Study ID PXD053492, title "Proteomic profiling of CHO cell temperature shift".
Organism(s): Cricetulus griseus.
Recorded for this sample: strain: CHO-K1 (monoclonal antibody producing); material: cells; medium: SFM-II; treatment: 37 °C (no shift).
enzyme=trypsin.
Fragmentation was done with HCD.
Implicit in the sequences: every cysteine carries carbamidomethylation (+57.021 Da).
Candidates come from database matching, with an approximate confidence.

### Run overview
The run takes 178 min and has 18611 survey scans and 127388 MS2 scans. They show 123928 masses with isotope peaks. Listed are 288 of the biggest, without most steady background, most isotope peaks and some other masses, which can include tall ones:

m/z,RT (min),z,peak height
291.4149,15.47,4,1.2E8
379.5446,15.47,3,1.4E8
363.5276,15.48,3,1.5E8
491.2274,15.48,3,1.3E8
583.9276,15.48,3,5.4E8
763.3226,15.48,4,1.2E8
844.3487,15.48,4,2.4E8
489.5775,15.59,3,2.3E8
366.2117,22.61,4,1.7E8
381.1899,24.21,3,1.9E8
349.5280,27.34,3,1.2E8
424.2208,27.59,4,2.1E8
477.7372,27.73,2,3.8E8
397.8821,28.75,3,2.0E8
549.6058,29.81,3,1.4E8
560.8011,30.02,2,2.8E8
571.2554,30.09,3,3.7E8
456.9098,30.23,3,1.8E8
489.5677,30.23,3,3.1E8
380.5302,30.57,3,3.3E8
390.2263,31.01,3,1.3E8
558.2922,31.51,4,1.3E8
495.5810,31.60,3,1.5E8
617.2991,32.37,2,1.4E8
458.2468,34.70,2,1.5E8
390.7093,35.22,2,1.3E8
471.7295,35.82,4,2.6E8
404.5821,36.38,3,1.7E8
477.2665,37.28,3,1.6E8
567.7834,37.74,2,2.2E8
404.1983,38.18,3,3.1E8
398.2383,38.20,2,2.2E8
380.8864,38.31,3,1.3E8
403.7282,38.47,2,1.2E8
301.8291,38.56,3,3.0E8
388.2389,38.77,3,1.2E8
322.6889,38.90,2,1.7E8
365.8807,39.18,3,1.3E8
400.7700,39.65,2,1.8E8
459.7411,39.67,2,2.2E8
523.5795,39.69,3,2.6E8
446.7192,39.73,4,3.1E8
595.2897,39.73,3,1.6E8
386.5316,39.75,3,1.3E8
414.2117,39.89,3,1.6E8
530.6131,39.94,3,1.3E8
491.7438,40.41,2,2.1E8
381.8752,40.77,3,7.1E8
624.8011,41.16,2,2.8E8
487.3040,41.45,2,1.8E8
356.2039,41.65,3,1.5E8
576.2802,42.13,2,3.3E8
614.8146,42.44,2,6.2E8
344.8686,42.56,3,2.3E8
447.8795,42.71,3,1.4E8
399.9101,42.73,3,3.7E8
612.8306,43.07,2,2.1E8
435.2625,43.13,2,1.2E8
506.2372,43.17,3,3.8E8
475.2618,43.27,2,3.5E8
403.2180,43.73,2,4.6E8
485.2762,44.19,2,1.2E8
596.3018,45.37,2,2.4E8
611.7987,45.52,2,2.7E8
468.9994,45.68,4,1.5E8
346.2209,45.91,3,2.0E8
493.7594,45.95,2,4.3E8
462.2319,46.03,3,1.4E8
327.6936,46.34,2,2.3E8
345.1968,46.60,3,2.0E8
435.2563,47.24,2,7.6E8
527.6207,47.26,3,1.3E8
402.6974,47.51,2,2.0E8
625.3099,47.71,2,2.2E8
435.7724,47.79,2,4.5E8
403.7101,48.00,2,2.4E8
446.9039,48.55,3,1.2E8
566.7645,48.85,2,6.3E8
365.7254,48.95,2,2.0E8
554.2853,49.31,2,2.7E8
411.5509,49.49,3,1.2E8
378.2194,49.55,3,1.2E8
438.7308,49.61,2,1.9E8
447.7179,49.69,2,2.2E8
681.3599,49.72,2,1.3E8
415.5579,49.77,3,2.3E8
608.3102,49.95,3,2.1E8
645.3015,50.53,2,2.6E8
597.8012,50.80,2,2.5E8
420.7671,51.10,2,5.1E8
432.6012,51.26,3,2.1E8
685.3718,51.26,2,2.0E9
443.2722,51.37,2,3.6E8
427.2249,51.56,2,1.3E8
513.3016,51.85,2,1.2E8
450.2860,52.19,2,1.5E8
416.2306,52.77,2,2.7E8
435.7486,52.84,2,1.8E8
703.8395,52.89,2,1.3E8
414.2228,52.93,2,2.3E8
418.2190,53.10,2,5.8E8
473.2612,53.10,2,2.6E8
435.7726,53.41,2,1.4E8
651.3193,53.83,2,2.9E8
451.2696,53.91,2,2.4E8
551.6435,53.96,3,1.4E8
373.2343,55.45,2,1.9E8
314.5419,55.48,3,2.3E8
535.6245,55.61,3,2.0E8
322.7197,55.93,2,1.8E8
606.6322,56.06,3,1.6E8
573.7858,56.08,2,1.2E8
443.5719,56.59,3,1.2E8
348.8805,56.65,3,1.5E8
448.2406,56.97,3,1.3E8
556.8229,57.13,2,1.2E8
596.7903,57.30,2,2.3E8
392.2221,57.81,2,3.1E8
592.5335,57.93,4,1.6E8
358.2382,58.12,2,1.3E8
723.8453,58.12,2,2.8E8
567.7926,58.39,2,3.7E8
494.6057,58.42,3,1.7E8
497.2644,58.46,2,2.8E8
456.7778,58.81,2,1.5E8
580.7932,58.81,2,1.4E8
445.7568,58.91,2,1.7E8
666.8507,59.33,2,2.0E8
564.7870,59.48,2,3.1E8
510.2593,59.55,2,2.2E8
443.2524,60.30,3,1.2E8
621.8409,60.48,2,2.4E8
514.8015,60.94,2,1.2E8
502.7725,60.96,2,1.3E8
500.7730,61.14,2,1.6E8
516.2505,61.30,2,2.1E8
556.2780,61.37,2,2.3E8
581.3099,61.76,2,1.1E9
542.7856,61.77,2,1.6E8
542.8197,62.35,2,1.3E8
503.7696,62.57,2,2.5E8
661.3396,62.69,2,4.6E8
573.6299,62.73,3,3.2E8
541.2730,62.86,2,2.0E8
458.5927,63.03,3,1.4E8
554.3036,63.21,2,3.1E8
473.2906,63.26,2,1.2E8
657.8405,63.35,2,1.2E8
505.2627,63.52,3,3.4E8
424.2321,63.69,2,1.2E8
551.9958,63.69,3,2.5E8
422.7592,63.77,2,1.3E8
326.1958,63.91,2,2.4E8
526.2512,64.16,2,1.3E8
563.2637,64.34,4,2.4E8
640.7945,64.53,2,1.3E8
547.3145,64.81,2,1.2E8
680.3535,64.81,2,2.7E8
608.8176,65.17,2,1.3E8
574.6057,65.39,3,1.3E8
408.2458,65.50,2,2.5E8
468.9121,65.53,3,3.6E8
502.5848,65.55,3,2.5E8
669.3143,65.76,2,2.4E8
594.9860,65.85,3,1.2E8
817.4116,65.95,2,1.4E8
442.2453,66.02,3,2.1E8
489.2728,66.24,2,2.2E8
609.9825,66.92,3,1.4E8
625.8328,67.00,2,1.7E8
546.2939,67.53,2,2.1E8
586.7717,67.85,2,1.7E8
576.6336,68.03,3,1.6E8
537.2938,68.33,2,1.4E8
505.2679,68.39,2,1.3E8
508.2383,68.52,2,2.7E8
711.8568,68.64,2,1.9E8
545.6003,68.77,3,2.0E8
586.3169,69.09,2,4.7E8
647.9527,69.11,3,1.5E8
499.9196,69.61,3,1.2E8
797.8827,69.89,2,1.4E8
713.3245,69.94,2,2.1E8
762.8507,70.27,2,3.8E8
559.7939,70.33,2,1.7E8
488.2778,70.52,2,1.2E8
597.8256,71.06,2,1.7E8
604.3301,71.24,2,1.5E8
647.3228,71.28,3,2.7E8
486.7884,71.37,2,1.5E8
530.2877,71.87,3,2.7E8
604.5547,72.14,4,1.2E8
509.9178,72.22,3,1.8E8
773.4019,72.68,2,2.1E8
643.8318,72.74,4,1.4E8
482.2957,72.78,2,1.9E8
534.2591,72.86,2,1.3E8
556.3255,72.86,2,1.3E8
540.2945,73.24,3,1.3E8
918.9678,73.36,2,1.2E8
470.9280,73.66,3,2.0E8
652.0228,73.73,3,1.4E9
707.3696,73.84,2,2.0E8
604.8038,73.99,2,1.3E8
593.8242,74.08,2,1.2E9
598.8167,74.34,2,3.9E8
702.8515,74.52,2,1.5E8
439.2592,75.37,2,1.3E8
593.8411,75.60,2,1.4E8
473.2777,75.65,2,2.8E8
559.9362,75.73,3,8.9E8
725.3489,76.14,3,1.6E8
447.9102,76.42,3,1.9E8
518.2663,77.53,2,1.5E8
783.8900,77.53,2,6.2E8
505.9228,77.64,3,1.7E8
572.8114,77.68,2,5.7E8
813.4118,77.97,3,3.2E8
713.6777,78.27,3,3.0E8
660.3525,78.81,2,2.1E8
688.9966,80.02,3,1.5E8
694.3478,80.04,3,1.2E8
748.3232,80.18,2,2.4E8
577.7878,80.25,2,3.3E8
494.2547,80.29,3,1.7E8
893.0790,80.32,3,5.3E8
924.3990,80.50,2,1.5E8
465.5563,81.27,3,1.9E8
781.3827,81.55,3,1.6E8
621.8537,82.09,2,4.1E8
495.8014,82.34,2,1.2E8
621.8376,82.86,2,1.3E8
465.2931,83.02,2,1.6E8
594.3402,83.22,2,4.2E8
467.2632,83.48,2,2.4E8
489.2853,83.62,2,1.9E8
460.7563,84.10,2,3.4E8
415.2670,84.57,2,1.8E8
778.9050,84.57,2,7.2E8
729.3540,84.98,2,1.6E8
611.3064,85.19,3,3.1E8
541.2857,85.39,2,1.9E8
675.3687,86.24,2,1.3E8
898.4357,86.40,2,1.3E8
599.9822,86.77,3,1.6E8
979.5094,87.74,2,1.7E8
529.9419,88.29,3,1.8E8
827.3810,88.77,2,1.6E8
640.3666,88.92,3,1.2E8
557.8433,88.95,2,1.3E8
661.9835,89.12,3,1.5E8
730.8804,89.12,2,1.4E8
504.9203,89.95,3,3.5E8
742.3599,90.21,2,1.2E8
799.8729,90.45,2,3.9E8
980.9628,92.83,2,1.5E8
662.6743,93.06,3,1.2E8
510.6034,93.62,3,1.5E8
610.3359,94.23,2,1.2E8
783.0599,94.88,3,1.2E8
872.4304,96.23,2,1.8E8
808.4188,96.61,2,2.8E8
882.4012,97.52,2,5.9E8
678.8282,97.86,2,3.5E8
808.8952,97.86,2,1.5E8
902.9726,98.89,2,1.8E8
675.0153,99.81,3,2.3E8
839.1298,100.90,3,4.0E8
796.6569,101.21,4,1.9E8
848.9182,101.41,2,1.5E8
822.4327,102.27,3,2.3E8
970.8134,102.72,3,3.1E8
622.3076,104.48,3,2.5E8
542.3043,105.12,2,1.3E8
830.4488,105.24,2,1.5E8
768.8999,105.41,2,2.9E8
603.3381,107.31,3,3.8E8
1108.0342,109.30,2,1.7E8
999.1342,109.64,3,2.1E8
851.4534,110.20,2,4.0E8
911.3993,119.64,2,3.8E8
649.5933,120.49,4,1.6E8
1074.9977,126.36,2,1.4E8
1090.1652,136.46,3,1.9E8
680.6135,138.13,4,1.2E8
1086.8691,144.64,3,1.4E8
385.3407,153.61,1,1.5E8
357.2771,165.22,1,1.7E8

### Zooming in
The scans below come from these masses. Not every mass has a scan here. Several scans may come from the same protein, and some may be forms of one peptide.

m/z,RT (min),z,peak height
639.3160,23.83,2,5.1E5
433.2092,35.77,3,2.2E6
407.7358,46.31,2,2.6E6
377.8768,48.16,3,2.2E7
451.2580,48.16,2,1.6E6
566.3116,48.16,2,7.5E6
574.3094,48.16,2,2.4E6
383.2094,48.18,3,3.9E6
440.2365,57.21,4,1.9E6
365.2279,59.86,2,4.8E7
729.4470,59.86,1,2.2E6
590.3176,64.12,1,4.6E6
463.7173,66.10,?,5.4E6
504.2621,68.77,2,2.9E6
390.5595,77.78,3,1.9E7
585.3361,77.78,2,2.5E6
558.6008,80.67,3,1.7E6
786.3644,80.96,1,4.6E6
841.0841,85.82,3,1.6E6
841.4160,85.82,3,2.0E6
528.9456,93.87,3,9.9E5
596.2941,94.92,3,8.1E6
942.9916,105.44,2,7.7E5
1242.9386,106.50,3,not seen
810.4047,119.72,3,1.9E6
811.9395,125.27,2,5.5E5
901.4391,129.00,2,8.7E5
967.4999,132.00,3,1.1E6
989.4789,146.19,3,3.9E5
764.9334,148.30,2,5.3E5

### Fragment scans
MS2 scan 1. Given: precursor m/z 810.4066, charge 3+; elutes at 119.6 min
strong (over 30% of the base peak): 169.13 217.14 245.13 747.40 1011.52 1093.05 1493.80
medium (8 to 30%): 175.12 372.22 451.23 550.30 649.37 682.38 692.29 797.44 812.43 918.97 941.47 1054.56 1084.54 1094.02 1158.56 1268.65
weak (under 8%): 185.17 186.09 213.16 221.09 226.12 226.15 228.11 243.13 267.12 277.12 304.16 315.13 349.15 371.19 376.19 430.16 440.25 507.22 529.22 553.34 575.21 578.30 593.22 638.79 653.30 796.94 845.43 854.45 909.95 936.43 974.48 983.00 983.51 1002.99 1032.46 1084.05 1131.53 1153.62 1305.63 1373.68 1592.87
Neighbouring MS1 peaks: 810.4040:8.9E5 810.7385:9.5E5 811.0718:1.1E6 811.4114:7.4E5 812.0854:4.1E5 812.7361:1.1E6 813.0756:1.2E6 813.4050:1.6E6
Assigned peaks:
175.12  y(1)+ +R
304.16  y(2)+ +E
451.23  y(3)+ +F
226.12  y(3)++
550.30  y(4)+ +V
649.37  y(5)+ +V
812.43  y(6)+ +Y
941.47  y(7)+ +E
1054.56  y(8)+ +L
1153.62  y(9)+ +V
1268.65  y(10)+ +D
1493.80  y(12)+ +PK
747.40  y(12)++
1592.87  y(13)+ +V
796.94  y(13)++
854.45  y(14)++ +D
918.97  y(15)++ +E
983.00  y(16)++ +Q
1011.52  y(17)++ +G
1093.05  y(18)++ +Y
1158.56  y(19)++ +M
245.13  b(2)+ +LM
638.79  b(11)++
845.43  y(14)-H2O++
974.48  y(16)-NH3++
1002.99  y(17)-NH3++
1084.05  y(18)-H2O++
1084.54  y(18)-NH3++
217.14  a(2)+
185.17  int. VL-CO
186.09  int. GQ
213.16  int. VL
221.09  int. YG
226.15  int. PK
243.13  int. LE
277.12  int. FE
315.13  int. GQE
349.15  int. YGQ
376.19  int. VFE
430.16  int. GQED
440.25  int. DVPK
553.34  int. PKDVL
682.38  int. PKDVLE
797.44  y(13)++ 13C
Candidate: LMYGQEDVPKDVLEYVVFER
Confidence: near certain, 99%
From: Large ribosomal subunit protein mL45 (Mrpl45, A0A8C2L6W2)

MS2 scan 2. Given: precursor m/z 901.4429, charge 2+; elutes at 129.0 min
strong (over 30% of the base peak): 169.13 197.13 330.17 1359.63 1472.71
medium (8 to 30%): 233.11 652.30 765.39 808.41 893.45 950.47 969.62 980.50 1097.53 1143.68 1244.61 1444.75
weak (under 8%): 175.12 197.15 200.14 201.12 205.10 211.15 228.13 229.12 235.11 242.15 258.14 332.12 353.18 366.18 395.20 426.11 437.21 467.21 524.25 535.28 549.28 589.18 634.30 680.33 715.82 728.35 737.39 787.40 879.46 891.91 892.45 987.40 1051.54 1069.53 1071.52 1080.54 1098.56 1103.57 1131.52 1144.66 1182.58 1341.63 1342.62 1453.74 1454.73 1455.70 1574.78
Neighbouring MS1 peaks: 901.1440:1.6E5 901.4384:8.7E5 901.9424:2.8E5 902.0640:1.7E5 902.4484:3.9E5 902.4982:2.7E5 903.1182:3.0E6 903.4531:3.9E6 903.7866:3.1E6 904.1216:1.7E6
Assigned peaks:
233.11  y(2)+ +VD
330.17  y(3)+ +P
229.12  b(2)+ +DL
366.18  b(3)+ +H
437.21  b(4)+ +A
524.25  b(5)+ +S
652.30  b(6)+ +Q
765.39  b(7)+ +I
893.45  b(8)+ +Q
950.47  b(9)+ +G
1097.53  b(10)+ +F
549.28  b(10)++
1244.61  b(11)+ +F
1359.63  b(12)+ +D
680.33  b(12)++
1472.71  b(13)+ +I
634.30  b(6)-H2O+
1341.63  b(12)-H2O+
1342.62  b(12)-NH3+
1454.73  b(13)-H2O+
1455.70  b(13)-NH3+
728.35  b(13)-NH3++
201.12  a(2)+
737.39  a(7)+
892.45  prec-H2O++
169.13  int. PV-CO
197.13  int. PV
205.10  int. GF
211.15  int. IP
242.15  int. QI
Candidate: DLHASQIQGFFDIPVD
Confidence: near certain, 99%
From: Ribose-phosphate pyrophosphokinase 1 (Prps1, A0A3L7H1I9)

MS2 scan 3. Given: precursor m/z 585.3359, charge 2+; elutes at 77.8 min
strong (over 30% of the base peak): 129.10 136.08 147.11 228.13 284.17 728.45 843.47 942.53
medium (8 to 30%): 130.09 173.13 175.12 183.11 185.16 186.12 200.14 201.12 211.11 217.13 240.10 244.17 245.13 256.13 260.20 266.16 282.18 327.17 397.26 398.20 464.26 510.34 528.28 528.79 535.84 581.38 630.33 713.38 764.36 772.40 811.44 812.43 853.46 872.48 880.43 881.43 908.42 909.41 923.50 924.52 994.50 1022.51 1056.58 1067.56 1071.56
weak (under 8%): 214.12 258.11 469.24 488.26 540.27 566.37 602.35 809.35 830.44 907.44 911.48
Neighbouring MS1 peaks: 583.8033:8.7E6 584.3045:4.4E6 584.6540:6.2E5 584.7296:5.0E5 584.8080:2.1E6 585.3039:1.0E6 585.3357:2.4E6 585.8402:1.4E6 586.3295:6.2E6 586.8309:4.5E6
Assigned peaks:
147.11  y(1)+ +K
284.17  y(2)+ +H
397.26  y(3)+ +I
510.34  y(4)+ +L
581.38  y(5)+ +A
728.45  y(6)+ +F
843.47  y(7)+ +D
942.53  y(8)+ +V
1056.58  y(9)+ +N
528.79  y(9)++
228.13  b(2)+ +LN
129.10  y(1)-H2O+
130.09  y(1)-NH3+
266.16  y(2)-H2O+
924.52  y(8)-H2O+
211.11  b(2)-NH3+
200.14  a(2)+
186.12  int. NV-CO
214.12  int. NV
Candidate: LNVDFALIHK
Confidence: near certain, 99%
From: Ribose-phosphate pyrophosphokinase 1 (Prps1, A0A3L7H1I9)

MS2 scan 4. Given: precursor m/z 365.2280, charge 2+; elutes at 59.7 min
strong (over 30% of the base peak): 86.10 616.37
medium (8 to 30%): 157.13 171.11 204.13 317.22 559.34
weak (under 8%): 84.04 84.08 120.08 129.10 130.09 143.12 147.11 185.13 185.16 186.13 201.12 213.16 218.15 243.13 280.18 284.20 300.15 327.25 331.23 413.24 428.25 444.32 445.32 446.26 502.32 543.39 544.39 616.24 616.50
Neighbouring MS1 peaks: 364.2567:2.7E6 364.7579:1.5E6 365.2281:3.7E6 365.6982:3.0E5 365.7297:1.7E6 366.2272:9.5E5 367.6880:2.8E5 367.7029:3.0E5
Assigned peaks:
147.11  y(1)+ +K
204.13  y(2)+ +G
317.22  y(3)+ +L
446.26  y(4)+ +E
559.34  y(5)+ +L
280.18  y(5)++
616.37  y(6)+ +G
171.11  b(2)+ +LG
284.20  b(3)+ +L
413.24  b(4)+ +E
129.10  y(1)-H2O+
130.09  y(1)-NH3+
428.25  y(4)-H2O+
143.12  a(2)+
243.13  int. LE
300.15  int. GLE
84.04  immonium E-H2O
84.08  immonium K-NH3
86.10  immonium L/I
Candidate: LGLELGK
Confidence: near certain, 99%
From: Ribose-phosphate pyrophosphokinase 1 (Prps1, A0A3L7H1I9)

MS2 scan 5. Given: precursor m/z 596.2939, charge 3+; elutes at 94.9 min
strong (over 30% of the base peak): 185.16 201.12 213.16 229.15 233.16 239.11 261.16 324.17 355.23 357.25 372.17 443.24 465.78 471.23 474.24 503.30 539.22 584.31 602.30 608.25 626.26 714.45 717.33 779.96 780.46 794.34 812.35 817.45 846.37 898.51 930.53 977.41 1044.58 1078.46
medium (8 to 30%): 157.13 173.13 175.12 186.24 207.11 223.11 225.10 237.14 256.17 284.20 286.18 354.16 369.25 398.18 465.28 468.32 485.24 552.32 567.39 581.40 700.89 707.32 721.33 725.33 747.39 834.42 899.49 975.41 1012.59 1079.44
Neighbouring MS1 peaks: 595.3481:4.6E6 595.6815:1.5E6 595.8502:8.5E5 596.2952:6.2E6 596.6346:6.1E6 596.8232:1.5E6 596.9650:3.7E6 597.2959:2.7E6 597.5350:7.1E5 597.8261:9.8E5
Assigned peaks:
229.15  y(2)+ +PL
465.28  y(4)+ +HV
552.32  y(5)+ +S
239.11  b(2)+ +TH
539.22  b(5)+ +NGE
626.26  b(6)+ +S
725.33  b(7)+ +V
812.35  b(8)+ +S
975.41  b(9)+ +Y
834.42  y(15)-H2O++
608.25  b(6)-H2O+
707.32  b(7)-H2O+
354.16  b(7)-H2O++
794.34  b(8)-H2O+
721.33  b(13)-H2O++
324.17  int. SHV
372.17  int. FSH
471.23  int. FSHV
Candidate: THNGESVSYLFSHVPL
Confidence: near certain, 99%
From: Ribose-phosphate pyrophosphokinase 1 (Prps1, A0A3L7H1I9)
Another precursor seems to contribute: VIAALLQTMEDQGNQR, charge 3, m/z 596.30; its peaks: y(1)+ 175.12, b(2)+ 213.16, b(3)+ 284.20, b(4)+ 355.23, b(5)+ 468.32, y(4)+ 474.24, b(6)+ 581.40, y(5)+ 602.30, y(6)+ 717.33, y(7)+ 846.37, y(8)+ 977.41, y(9)+ 1078.46

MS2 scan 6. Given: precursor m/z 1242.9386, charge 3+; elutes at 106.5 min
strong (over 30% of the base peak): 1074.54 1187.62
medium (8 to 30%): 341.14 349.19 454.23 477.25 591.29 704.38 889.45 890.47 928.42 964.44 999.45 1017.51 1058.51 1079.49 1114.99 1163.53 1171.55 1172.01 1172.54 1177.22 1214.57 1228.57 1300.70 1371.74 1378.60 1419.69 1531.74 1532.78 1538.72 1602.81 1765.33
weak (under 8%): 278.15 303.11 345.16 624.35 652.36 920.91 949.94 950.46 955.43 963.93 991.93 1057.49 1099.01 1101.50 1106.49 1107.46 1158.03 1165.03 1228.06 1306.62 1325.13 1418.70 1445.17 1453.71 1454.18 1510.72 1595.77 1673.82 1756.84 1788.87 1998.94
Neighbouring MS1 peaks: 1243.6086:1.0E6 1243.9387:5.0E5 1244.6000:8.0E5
Assigned peaks:
278.15  y(2)+ +MK
349.19  y(3)+ +A
477.25  y(4)+ +Q
591.29  y(5)+ +N
704.38  y(6)+ +L
889.45  y(8)+ +GQ
1017.51  y(9)+ +Q
1074.54  y(10)+ +G
1187.62  y(11)+ +I
1300.70  y(12)+ +L
1371.74  y(13)+ +A
1602.81  y(15)+ +AC
652.36  b(6)+
1419.69  b(26)++
303.11  int. AAC
341.14  int. PEN
345.16  int. CAL
454.23  int. PENL
Candidate: VVPENLGLQEGTHELCYNAACALIGQGQLNQAMK
Confidence: very likely, 90%
From: Signal recognition particle subunit SRP72 (Srp72, A0A061IR05)

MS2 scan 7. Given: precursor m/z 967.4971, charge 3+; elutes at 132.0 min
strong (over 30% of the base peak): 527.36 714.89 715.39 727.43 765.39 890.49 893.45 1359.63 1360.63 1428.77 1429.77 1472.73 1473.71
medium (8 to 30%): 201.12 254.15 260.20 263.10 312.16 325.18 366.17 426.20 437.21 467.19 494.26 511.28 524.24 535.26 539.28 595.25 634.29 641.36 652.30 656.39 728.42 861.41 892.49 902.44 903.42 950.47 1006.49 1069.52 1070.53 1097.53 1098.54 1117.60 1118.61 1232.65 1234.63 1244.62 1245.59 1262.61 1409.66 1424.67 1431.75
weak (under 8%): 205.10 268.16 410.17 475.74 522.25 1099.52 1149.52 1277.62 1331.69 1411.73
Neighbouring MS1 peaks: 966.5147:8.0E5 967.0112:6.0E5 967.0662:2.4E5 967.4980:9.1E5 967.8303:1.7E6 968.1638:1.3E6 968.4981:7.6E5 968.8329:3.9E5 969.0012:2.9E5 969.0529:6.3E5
Relative to scan 2, the neutral mass is about 1098.60 Da heavier. Shared peaks include scan 2's b(6)+, b(7)+, b(8)+, b(9)+, b(10)+, b(11)+, b(12)+ and b(13)+. Moved by the same mass: that scan's y(3)+ to 1428.77 (y(13)+ here).
Assigned peaks:
260.20  y(2)+ +LK
527.36  y(5)+ +PAV
656.39  y(6)+ +E
727.43  y(7)+ +A
890.49  y(8)+ +Y
1232.65  y(11)+ +DNL
1428.77  y(13)+ +PV
714.89  y(13)++
366.17  b(3)+ +DLH
437.21  b(4)+ +A
524.24  b(5)+ +S
652.30  b(6)+ +Q
765.39  b(7)+ +I
893.45  b(8)+ +Q
950.47  b(9)+ +G
475.74  b(9)++
1097.53  b(10)+ +F
1244.62  b(11)+ +F
1359.63  b(12)+ +D
1472.73  b(13)+ +I
1411.73  y(13)-NH3+
634.29  b(6)-H2O+
1262.61  b(23)-H2O++
201.12  a(2)+
205.10  int. GF
268.16  int. PAV
312.16  int. PVD
410.17  int. FFD
426.20  int. PVDN
467.19  int. GFFD
539.28  int. PVDNL
715.39  y(13)++ 13C
1098.54  b(10)+ 13C
1360.63  b(12)+ 13C
1429.77  y(13)+ 13C
Candidate: DLHASQIQGFFDIPVDNLYAEPAVLK
Confidence: near certain, 99%
From: Ribose-phosphate pyrophosphokinase 1 (Prps1, A0A3L7H1I9)

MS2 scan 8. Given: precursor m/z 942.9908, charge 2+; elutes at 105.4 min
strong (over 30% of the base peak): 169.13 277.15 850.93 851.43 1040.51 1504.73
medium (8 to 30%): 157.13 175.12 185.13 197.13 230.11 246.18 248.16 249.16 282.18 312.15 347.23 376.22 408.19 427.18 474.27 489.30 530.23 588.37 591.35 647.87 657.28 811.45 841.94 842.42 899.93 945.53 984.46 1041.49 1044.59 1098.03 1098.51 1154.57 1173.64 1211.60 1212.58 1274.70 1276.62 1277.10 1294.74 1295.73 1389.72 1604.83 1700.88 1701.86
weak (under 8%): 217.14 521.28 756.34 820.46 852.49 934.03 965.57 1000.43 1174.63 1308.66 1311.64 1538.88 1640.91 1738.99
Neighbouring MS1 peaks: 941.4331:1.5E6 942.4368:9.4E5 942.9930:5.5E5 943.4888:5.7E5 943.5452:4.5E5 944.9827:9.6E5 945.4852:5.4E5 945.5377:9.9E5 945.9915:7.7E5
Assigned peaks:
248.16  y(2)+ +TK
376.22  y(3)+ +Q
489.30  y(4)+ +L
588.37  y(5)+ +V
945.53  y(8)+ +DEL
1044.59  y(9)+ +V
1173.64  y(10)+ +E
1274.70  y(11)+ +T
1389.72  y(12)+ +D
1504.73  y(13)+ +D
850.93  y(15)++ +PV
185.13  b(2)+ +AL
282.18  b(3)+ +P
842.42  y(15)-NH3++
157.13  a(2)+
312.15  int. PVD
427.18  int. PVDD
851.43  y(15)++ 13C
Candidate: ALPVDDTEVDELVLQTK
Confidence: near certain, 99%
From: Tyrosine-protein kinase BAZ1B (Baz1b, A0A8C2QBZ6)

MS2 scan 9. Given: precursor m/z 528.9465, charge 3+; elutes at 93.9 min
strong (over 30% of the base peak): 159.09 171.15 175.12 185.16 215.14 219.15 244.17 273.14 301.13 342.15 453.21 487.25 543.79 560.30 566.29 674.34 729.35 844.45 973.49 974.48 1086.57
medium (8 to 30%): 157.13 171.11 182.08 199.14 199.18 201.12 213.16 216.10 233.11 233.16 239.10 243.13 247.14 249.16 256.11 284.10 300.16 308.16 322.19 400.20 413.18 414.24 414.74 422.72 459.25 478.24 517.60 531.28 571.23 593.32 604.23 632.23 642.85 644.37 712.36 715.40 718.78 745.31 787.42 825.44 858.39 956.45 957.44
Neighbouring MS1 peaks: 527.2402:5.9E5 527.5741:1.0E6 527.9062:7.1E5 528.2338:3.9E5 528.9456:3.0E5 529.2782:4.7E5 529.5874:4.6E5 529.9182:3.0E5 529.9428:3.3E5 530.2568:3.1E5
Assigned peaks:
175.12  y(1)+ +R
322.19  y(2)+ +F
459.25  y(3)+ +H
560.30  y(4)+ +T
674.34  y(5)+ +N
787.42  y(6)+ +L
844.45  y(7)+ +G
422.72  y(7)++
973.49  y(8)+ +E
487.25  y(8)++
1086.57  y(9)+ +L
543.79  y(9)++
593.32  y(10)++ +V
642.85  y(11)++ +V
301.13  b(2)+ +NW
400.20  b(3)+ +V
956.45  y(8)-NH3+
478.24  y(8)-H2O++
284.10  b(2)-NH3+
273.14  a(2)+
171.11  int. GL
171.15  int. VV-CO
185.16  int. VL-CO
199.14  int. VV
213.16  int. VL
215.14  int. LE-CO
216.10  int. NT
243.13  int. LE
300.16  int. LEG
159.09  immonium W
Candidate: NWVVLEGLNTHFR
Confidence: near certain, 99%
From: Large ribosomal subunit protein uL24m (Mrpl24, G3HG71)

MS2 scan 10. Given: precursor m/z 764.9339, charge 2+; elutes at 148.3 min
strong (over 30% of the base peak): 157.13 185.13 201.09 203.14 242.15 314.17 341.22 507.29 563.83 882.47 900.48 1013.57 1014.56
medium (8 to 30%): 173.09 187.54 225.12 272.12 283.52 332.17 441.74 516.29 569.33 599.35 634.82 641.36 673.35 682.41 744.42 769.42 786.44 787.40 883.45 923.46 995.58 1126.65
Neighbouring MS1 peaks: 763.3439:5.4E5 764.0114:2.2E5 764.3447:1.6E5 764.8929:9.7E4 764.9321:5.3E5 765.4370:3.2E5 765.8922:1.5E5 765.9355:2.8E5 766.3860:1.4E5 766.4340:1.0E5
Assigned peaks:
203.14  y(2)+ +AI
516.29  y(5)+ +LAE
242.15  b(2)+ +IQ
341.22  b(3)+ +V
569.33  b(5)+ +ID
682.41  b(6)+ +I
900.48  b(8)+ +SM
1013.57  b(9)+ +I
1126.65  b(10)+ +L
185.13  y(2)-H2O+
314.17  y(3)-H2O+
225.12  b(2)-NH3+
882.47  b(8)-H2O+
883.45  b(8)-NH3+
173.09  int. AE-CO
201.09  int. AE
272.12  int. AEA
Candidate: IQVIDISMILAEAI
Confidence: near certain, 99%
From: Ribose-phosphate pyrophosphokinase 1 (Prps1, A0A3L7H1I9)

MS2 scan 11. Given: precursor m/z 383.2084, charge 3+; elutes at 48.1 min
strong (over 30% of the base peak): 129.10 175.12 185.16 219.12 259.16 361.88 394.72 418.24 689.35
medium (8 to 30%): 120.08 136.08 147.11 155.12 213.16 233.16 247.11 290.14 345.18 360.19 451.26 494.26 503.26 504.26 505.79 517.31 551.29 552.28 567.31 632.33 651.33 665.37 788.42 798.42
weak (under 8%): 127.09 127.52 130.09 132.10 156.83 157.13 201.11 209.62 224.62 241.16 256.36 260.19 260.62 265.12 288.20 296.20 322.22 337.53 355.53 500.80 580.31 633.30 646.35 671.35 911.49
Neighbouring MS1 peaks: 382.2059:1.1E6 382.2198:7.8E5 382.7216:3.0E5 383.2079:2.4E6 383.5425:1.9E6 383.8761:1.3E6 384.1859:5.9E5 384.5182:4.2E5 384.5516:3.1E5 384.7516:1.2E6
Assigned peaks:
175.12  y(1)+ +R
290.14  y(2)+ +D
418.24  y(3)+ +K
209.62  y(3)++
517.31  y(4)+ +V
259.16  y(4)++
632.33  y(5)+ +D
689.35  y(6)+ +G
345.18  y(6)++
788.42  y(7)+ +V
394.72  y(7)++
451.26  y(8)++ +L
247.11  b(2)+ +M(ox)V
360.19  b(3)+ +L
201.11  y(3)-NH3++
671.35  y(6)-H2O+
296.20  b(3)-CH4SO+
567.31  b(6)-CH4SO+
219.12  a(2)+
361.88  prec-CH4SO+++
185.16  int. VL-CO
213.16  int. VL
Candidate: M(ox)VLVGDVKDR
Confidence: near certain, 99%
From: Ribose-phosphate pyrophosphokinase 1 (Prps1, A0A3L7H1I9)

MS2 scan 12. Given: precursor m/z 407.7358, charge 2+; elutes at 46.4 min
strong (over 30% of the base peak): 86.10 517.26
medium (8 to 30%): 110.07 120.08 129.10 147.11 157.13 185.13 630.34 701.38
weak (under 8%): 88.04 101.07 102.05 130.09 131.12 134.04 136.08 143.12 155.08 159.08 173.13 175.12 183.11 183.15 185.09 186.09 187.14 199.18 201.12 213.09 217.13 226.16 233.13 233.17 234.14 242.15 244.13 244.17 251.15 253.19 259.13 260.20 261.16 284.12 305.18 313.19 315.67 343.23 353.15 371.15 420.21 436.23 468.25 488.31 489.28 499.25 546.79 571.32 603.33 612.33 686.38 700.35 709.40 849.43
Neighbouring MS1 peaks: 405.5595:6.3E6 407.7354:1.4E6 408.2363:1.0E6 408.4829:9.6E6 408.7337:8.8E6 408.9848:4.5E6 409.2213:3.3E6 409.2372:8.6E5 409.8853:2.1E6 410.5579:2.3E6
Assigned peaks:
147.11  y(1)+ +K
234.14  y(2)+ +S
305.18  y(3)+ +A
420.21  y(4)+ +D
517.26  y(5)+ +P
259.13  y(5)++
630.34  y(6)+ +I
315.67  y(6)++
701.38  y(7)+ +A
185.13  b(2)+ +IA
129.10  y(1)-H2O+
130.09  y(1)-NH3+
499.25  y(5)-H2O+
157.13  a(2)+
159.08  int. AS
185.09  int. PD-CO
213.09  int. PD
284.12  int. PDA
371.15  int. PDAS
86.10  immonium L/I
88.04  immonium D
Candidate: IAIPDASK
Confidence: near certain, 99%
From: Dynactin 3 (Dctn3, A0A3L7I3D1)

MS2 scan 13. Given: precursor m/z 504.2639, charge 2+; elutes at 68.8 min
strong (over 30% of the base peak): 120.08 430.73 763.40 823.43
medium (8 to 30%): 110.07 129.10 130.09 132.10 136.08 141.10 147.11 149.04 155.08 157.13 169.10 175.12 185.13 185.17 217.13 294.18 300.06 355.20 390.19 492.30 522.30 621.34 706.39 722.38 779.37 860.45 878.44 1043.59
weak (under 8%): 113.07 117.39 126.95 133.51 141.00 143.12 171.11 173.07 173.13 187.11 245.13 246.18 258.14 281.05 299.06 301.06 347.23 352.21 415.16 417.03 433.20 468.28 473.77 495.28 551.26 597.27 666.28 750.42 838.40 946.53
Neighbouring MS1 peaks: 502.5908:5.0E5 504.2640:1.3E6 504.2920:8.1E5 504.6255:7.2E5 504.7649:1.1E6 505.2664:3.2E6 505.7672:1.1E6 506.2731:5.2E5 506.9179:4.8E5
Assigned peaks:
147.11  y(1)+ +K
246.18  y(2)+ +V
347.23  y(3)+ +T
706.39  y(6)+ +MEV
763.40  y(7)+ +G
860.45  y(8)+ +P
430.73  y(8)++
245.13  b(2)+ +FP
129.10  y(1)-H2O+
130.09  y(1)-NH3+
217.13  a(2)+
415.16  int. PGME
120.08  immonium F
Candidate: FPGMEVTVK
Confidence: near certain, 99%
From: Ribonuclease (Rnaseh2a, A0A061IEF9)

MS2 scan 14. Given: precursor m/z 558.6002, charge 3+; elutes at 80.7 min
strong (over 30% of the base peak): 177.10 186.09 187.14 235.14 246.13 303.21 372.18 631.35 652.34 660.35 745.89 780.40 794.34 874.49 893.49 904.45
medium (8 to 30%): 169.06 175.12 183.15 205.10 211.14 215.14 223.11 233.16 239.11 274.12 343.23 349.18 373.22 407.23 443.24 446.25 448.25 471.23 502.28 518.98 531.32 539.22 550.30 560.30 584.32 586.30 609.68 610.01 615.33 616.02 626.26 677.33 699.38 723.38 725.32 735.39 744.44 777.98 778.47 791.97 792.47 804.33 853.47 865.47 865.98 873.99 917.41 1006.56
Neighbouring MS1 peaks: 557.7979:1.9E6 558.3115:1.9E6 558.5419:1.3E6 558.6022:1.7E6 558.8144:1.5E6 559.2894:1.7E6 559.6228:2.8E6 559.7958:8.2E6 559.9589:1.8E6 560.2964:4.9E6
Against scan 5, the neutral mass is about 113.08 Da lighter. The peaks in common include scan 5's b(2)+, b(5)+, b(6)+ and b(7)+.
Assigned peaks:
215.14  y(2)+ +VP
586.30  y(5)+ +FSH
699.38  y(6)+ +L
239.11  b(2)+ +TH
539.22  b(5)+ +NGE
626.26  b(6)+ +S
725.32  b(7)+ +V
794.34  b(8)-H2O+
Candidate: THNGESVSYLFSHVP
Confidence: likely, 80%
From: Ribose-phosphate pyrophosphokinase 1 (Prps1, A0A3L7H1I9), if the peptide is right

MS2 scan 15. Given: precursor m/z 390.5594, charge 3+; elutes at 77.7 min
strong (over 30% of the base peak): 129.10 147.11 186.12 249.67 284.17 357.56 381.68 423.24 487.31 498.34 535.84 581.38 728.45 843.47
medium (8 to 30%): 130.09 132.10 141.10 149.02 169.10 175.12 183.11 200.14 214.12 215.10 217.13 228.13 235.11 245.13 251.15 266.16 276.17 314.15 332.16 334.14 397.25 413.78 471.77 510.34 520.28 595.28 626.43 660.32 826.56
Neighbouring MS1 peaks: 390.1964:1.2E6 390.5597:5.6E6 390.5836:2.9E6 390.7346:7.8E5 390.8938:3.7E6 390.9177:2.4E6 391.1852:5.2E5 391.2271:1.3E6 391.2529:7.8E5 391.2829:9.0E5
Same neutral mass as scan 3, in a different charge state and at about the same time. The peaks in common include that scan's b(2)+, y(1)+, y(2)+, y(3)+, y(4)+, y(5)+, y(6)+ and y(7)+.
Assigned peaks:
147.11  y(1)+ +K
284.17  y(2)+ +H
397.25  y(3)+ +I
510.34  y(4)+ +L
581.38  y(5)+ +A
728.45  y(6)+ +F
843.47  y(7)+ +D
471.77  y(8)++ +V
228.13  b(2)+ +LN
129.10  y(1)-H2O+
130.09  y(1)-NH3+
266.16  y(2)-H2O+
200.14  a(2)+
334.14  int. DFA
Candidate: LNVDFALIHK
Confidence: near certain, 99%
From: Ribose-phosphate pyrophosphokinase 1 (Prps1, A0A3L7H1I9)

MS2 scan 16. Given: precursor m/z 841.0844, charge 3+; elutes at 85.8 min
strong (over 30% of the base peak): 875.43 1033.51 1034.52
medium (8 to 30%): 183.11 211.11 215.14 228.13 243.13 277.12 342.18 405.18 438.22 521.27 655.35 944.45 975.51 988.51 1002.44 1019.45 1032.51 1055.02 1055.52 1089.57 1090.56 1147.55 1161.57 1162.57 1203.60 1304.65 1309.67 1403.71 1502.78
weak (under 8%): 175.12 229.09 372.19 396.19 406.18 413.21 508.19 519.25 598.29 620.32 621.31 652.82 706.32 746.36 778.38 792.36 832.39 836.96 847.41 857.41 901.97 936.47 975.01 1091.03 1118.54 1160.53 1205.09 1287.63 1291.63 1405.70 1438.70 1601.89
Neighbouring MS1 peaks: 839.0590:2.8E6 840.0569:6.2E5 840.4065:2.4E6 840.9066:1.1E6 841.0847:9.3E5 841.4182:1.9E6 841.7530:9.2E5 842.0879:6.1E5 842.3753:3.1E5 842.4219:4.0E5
Assigned peaks:
521.27  y(4)+
778.38  y(6)+ +QE
875.43  y(7)+ +P
438.22  y(7)++
988.51  y(8)+ +I
1089.57  y(9)+ +T
1203.60  y(10)+ +N
1304.65  y(11)+ +T
652.82  y(11)++
1403.71  y(12)+ +V
1502.78  y(13)+ +V
836.96  y(15)++ +AV
975.01  y(17)++ +FE
1055.02  y(18)++ +C
1090.56  y(19)++ +A
1147.55  y(20)++ +N
228.13  b(2)+ +IN
342.18  b(3)+ +N
413.21  b(4)+ +A
1019.45  b(9)+
1118.54  b(10)+ +V
857.41  y(7)-H2O+
1287.63  y(11)-NH3+
211.11  b(2)-NH3+
396.19  b(4)-NH3+
1002.44  b(9)-NH3+
215.14  int. TI
229.09  int. NN
277.12  int. FE
508.19  int. ACFE
975.51  y(17)++ 13C
1055.52  y(18)++ 13C
Candidate: INNACFEAVVVTNTIPQEDKMK
Confidence: near certain, 99%
From: Ribose-phosphate pyrophosphokinase 1 (Prps1, A0A3L7H1I9)

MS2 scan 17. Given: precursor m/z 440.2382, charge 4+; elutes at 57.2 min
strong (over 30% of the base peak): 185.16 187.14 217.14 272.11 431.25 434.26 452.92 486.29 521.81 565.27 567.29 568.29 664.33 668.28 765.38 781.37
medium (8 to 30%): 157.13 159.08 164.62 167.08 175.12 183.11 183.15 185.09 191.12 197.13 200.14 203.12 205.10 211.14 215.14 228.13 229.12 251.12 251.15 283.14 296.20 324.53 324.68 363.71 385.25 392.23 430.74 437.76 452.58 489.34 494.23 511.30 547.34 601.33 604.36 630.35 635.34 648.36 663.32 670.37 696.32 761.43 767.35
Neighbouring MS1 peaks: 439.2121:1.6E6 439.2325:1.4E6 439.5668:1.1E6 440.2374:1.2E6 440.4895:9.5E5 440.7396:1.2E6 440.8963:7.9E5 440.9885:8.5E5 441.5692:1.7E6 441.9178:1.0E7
Assigned peaks:
511.30  y(4)+
648.36  y(5)+ +H
324.68  y(5)++
761.43  y(6)+ +L
437.76  y(7)++ +L
486.29  y(8)++ +P
324.53  y(8)+++
521.81  y(9)++ +A
452.58  y(12)+++ +PSE
159.08  b(2)+ +GT
272.11  b(3)-H2O+
Candidate: GTMIPSEAPLLHHQVK
Confidence: near certain, 99%
From: Large ribosomal subunit protein uL24m (Mrpl24, G3HG71)

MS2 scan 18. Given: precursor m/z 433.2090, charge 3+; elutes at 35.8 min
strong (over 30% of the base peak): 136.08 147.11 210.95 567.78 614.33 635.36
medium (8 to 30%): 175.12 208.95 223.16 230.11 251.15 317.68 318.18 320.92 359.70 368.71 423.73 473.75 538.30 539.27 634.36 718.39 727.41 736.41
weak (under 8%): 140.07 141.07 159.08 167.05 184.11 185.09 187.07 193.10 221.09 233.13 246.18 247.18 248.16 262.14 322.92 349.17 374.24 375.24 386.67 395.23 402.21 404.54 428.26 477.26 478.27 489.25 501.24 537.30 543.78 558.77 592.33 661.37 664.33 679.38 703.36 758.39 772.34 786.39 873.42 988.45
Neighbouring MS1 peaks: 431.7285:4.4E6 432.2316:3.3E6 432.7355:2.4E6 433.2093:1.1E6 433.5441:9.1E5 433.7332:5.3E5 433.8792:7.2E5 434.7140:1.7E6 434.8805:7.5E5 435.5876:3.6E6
Assigned peaks:
147.11  y(1)+ +K
262.14  y(2)+ +D
349.17  y(3)+ +S
703.36  y(7)+
473.75  y(9)++ +SR
539.27  y(10)++ +M
567.78  y(11)++ +G
221.09  b(2)+ +YG
558.77  y(11)-H2O++
193.10  a(2)+
136.08  immonium Y
Candidate: YGMSRPGSLSDK
Confidence: near certain, 99%
From: Large ribosomal subunit protein uL24m (Mrpl24, G3HG71)

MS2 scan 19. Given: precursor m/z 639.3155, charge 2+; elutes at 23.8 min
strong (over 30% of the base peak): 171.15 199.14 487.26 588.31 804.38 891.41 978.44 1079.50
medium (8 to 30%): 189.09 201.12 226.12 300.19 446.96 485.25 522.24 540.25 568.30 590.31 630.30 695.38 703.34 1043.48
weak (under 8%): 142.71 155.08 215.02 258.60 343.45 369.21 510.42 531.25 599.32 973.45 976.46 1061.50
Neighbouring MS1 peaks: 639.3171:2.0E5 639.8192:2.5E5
Assigned peaks:
487.26  y(4)+
588.31  y(5)+ +T
703.34  y(6)+ +D
804.38  y(7)+ +T
891.41  y(8)+ +S
978.44  y(9)+ +S
1079.50  y(10)+ +T
540.25  y(10)++
199.14  b(2)+ +VV
300.19  b(3)+ +T
369.21  b(4)-H2O+
171.15  a(2)+
189.09  int. TS
201.12  int. VT
Candidate: VVTSSTDTPQSR
Confidence: near certain, 99%
From: Proline-rich protein 11 isoform X1 (Prr11, A0A9J7GCU6)

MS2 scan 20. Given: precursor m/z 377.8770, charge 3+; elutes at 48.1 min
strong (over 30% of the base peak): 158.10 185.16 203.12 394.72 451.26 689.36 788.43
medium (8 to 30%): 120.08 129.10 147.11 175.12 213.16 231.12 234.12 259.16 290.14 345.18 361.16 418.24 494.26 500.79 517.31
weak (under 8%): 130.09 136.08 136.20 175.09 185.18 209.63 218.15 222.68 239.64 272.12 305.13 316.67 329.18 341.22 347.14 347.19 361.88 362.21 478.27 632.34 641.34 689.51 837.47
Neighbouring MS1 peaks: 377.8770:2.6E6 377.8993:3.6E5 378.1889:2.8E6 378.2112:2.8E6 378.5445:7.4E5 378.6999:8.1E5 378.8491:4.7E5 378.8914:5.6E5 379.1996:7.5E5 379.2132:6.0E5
Relative to scan 11, the neutral mass is about 15.99 Da lighter. Shared peaks include scan 11's y(4)+, y(4)++, y(5)+, y(6)+, y(6)++, y(7)+, y(7)++ and y(8)++. Moved by the same mass: that scan's b(2)+ to 231.12.
Assigned peaks:
175.12  y(1)+ +R
290.14  y(2)+ +D
418.24  y(3)+ +K
209.63  y(3)++
517.31  y(4)+ +V
259.16  y(4)++
632.34  y(5)+ +D
316.67  y(5)++
689.36  y(6)+ +G
345.18  y(6)++
788.43  y(7)+ +V
394.72  y(7)++
451.26  y(8)++ +L
500.79  y(9)++ +V
231.12  b(2)+ +MV
203.12  a(2)+
185.16  int. VL-CO
213.16  int. VL
272.12  int. VGD
Candidate: MVLVGDVKDR
Confidence: near certain, 99%
From: Ribose-phosphate pyrophosphokinase 1 (Prps1, A0A3L7H1I9)

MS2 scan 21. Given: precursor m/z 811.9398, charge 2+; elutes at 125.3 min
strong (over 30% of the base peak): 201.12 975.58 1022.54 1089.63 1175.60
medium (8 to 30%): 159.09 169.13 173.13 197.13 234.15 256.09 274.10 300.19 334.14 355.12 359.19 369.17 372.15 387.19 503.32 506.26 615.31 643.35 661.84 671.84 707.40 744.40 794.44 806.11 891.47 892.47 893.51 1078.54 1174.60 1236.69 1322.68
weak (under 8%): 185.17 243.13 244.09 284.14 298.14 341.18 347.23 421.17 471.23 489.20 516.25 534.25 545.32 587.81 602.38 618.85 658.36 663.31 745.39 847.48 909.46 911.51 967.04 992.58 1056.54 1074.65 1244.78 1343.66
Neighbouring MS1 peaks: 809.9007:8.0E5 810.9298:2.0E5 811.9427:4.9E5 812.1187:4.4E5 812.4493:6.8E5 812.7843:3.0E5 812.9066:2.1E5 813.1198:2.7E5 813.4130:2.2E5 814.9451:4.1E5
Assigned peaks:
707.40  y(7)+
794.44  y(8)+ +S
893.51  y(9)+ +V
992.58  y(10)+ +V
1089.63  y(11)+ +P
1236.69  y(12)+ +F
618.85  y(12)++
274.10  b(3)+ +ADS
387.19  b(4)+ +L
534.25  b(5)+ +F
201.12  y(2)-NH3+
256.09  b(3)-H2O+
369.17  b(4)-H2O+
516.25  b(5)-H2O+
359.19  a(4)+
506.26  a(5)+
Candidate: ADSLFPVVSAASIFAK
Confidence: very likely, 90%
From: Ribonuclease (Rnaseh2a, A0A061IEF9)
Another precursor seems to contribute: QDQIQQVVNHGLVPYLVGVLSK, charge 3, m/z 812.11; its peaks: y(2)+ 234.15, b(2)+ 244.09, y(3)+ 347.23, b(3)+ 372.15, y(5)+ 503.32, y(9)+ 975.58, y(10)+ 1074.65

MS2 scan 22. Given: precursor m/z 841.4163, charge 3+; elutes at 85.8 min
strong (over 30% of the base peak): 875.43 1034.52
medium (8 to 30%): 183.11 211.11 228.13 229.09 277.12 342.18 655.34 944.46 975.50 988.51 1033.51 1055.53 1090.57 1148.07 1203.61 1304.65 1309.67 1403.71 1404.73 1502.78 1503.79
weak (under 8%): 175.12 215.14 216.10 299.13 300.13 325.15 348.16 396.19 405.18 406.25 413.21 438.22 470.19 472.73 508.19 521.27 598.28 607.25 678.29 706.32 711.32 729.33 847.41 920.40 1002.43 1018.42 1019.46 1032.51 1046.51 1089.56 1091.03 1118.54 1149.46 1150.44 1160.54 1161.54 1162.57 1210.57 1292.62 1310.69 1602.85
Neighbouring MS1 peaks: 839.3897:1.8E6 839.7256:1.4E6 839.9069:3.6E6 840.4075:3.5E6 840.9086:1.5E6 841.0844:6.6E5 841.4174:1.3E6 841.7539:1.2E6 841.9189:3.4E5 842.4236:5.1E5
Assigned peaks:
406.25  y(3)+ +KMK
521.27  y(4)+ +D
875.43  y(7)+ +PQE
438.22  y(7)++
988.51  y(8)+ +I
1089.56  y(9)+ +T
1203.61  y(10)+ +N
1304.65  y(11)+ +T
1403.71  y(12)+ +V
1502.78  y(13)+ +V
228.13  b(2)+ +IN
342.18  b(3)+ +N
413.21  b(4)+ +A
920.40  b(8)+
1019.46  b(9)+ +V
1118.54  b(10)+ +V
1046.51  y(18)-NH3++
211.11  b(2)-NH3+
325.15  b(3)-NH3+
396.19  b(4)-NH3+
1002.43  b(9)-NH3+
215.14  int. TI
216.10  int. TN
229.09  int. NN
277.12  int. FE
300.13  int. NNA
348.16  int. FEA
470.19  int. PQED
508.19  int. ACFE
598.28  int. PQEDK
1090.57  y(9)+ 13C
1404.73  y(12)+ 13C
1503.79  y(13)+ 13C
Candidate: INNACFEAVVVTNTIPQEDKMK as its M+1 isotope
Confidence: long shot, 25%
From: Ribose-phosphate pyrophosphokinase 1 (Prps1, A0A3L7H1I9), if the peptide is right

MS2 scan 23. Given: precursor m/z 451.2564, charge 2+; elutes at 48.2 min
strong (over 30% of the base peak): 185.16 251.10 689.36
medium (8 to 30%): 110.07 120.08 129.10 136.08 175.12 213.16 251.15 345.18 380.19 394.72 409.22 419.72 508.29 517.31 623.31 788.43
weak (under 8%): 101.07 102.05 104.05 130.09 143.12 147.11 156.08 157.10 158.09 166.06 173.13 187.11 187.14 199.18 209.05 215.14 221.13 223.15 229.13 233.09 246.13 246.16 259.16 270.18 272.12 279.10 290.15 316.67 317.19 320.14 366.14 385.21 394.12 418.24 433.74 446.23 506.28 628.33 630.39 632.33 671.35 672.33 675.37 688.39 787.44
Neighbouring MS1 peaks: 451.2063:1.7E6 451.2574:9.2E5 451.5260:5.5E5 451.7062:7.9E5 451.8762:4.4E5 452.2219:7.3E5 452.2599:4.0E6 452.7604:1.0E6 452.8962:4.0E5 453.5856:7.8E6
Relative to scan 20, this peptide measures about 230.11 Da lighter. The two peak together, so the shorter may have broken off the longer in the ion source. Recurring here: scan 20's y(4)+, y(4)++, y(5)+, y(5)++, y(6)+, y(6)++, y(7)+ and y(7)++.
Assigned peaks:
175.12  y(1)+ +R
290.15  y(2)+ +D
418.24  y(3)+ +K
517.31  y(4)+ +V
259.16  y(4)++
632.33  y(5)+ +D
316.67  y(5)++
689.36  y(6)+ +G
345.18  y(6)++
788.43  y(7)+ +V
394.72  y(7)++
213.16  b(2)+ +LV
270.18  b(3)+ +G
385.21  b(4)+ +D
158.09  y(1)-NH3+
671.35  y(6)-H2O+
672.33  y(6)-NH3+
185.16  a(2)+
129.10  int. VG-CO
157.10  int. VG
272.12  int. VGD
Candidate: LVGDVKDR
Confidence: near certain, 99%
From: Ribose-phosphate pyrophosphokinase 1 (Prps1, A0A3L7H1I9)

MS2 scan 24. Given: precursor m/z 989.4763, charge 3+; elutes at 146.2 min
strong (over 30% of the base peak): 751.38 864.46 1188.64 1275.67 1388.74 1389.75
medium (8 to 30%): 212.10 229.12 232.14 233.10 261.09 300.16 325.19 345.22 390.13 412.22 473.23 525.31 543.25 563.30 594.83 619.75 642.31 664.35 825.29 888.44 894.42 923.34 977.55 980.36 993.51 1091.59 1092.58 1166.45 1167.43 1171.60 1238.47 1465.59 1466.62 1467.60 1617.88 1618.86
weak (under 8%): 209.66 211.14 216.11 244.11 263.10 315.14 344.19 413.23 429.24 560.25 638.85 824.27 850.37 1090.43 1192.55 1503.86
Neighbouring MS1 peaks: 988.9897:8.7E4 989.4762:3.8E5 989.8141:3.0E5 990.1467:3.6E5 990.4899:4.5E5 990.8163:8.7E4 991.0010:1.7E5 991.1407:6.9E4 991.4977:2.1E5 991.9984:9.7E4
Assigned peaks:
232.14  y(2)+ +GR
345.22  y(3)+ +L
563.30  y(5)+ +SM
664.35  y(6)+ +T
751.38  y(7)+ +S
864.46  y(8)+ +I
977.55  y(9)+ +L
1091.59  y(10)+ +N
1188.64  y(11)+ +P
594.83  y(11)++
1275.67  y(12)+ +S
1388.74  y(13)+ +L
261.09  b(2)+ +ME
390.13  b(3)+ +E
824.27  b(7)+
923.34  b(8)+ +V
980.36  b(9)+ +G
1166.45  b(10)+ +W
1465.59  b(13)+ +ALD
1171.60  y(11)-NH3+
233.10  a(2)+
212.10  int. PN
216.11  int. GW-CO
229.12  int. LD
244.11  int. GW
263.10  int. DF
300.16  int. ALD
325.19  int. PNL
412.22  int. LSPN
525.31  int. PNLIS
1389.75  y(13)+ 13C
Candidate: MEEDGDFVGWALDILSPNLISTSMLGR
Confidence: near certain, 99%
From: Ribonuclease (Rnaseh2a, A0A061IEF9)

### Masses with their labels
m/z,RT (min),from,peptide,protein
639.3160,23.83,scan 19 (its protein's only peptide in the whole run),VVTSSTDTPQSR,Prr11 (rests on one peptide)
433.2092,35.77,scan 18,YGMSRPGSLSDK,Mrpl24
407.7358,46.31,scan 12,IAIPDASK,Dctn3
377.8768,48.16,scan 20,MVLVGDVKDR,Prps1
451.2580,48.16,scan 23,LVGDVKDR,Prps1
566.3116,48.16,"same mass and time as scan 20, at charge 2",MVLVGDVKDR,Prps1
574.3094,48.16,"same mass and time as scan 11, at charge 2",M(ox)VLVGDVKDR,Prps1
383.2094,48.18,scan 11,M(ox)VLVGDVKDR,Prps1
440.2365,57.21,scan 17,GTMIPSEAPLLHHQVK,Mrpl24
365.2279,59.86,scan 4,LGLELGK,Prps1
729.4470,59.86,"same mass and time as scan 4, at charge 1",LGLELGK,Prps1
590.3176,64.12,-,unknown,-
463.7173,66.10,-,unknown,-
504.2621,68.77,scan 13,FPGMEVTVK,Rnaseh2a
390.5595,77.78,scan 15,LNVDFALIHK,Prps1
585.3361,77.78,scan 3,LNVDFALIHK,Prps1
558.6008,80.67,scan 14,THNGESVSYLFSHVP (uncertain),"Prps1, if the peptide is right"
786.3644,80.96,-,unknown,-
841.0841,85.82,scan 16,INNACFEAVVVTNTIPQEDKMK,Prps1
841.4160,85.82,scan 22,INNACFEAVVVTNTIPQEDKMK as its M+1 isotope (only a guess),"Prps1, if the peptide is right"
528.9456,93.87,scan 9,NWVVLEGLNTHFR,Mrpl24
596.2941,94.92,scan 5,THNGESVSYLFSHVPL,Prps1
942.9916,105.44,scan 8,ALPVDDTEVDELVLQTK,Baz1b
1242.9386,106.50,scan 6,VVPENLGLQEGTHELCYNAACALIGQGQLNQAMK,Srp72
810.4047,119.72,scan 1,LMYGQEDVPKDVLEYVVFER,Mrpl45
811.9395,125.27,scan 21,ADSLFPVVSAASIFAK,Rnaseh2a
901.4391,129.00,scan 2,DLHASQIQGFFDIPVD,Prps1
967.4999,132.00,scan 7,DLHASQIQGFFDIPVDNLYAEPAVLK,Prps1
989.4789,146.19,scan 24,MEEDGDFVGWALDILSPNLISTSMLGR,Rnaseh2a
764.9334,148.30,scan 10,IQVIDISMILAEAI,Prps1

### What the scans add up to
- Scans 2, 3, 4, 5, 7, 10, 11, 15, 16, 20 and 23: 9 peptides of Ribose-phosphate pyrophosphokinase 1 (Prps1, A0A3L7H1I9). These scans cover residues 23-29, 128-153, 185-194, 205-214, 261-282, 287-300 and 303-318 of its 318 residues. Scans 14 and 22 may belong here too.
- Scans 9, 17 and 18: 3 peptides of Large ribosomal subunit protein uL24m (Mrpl24, G3HG71). These scans cover residues 21-32, 84-96 and 106-121 of its 216 residues.
- Scans 13, 21 and 24: 3 peptides of Ribonuclease (Rnaseh2a, A0A061IEF9). These scans cover residues 83-109, 158-166 and 169-184 of its 302 residues.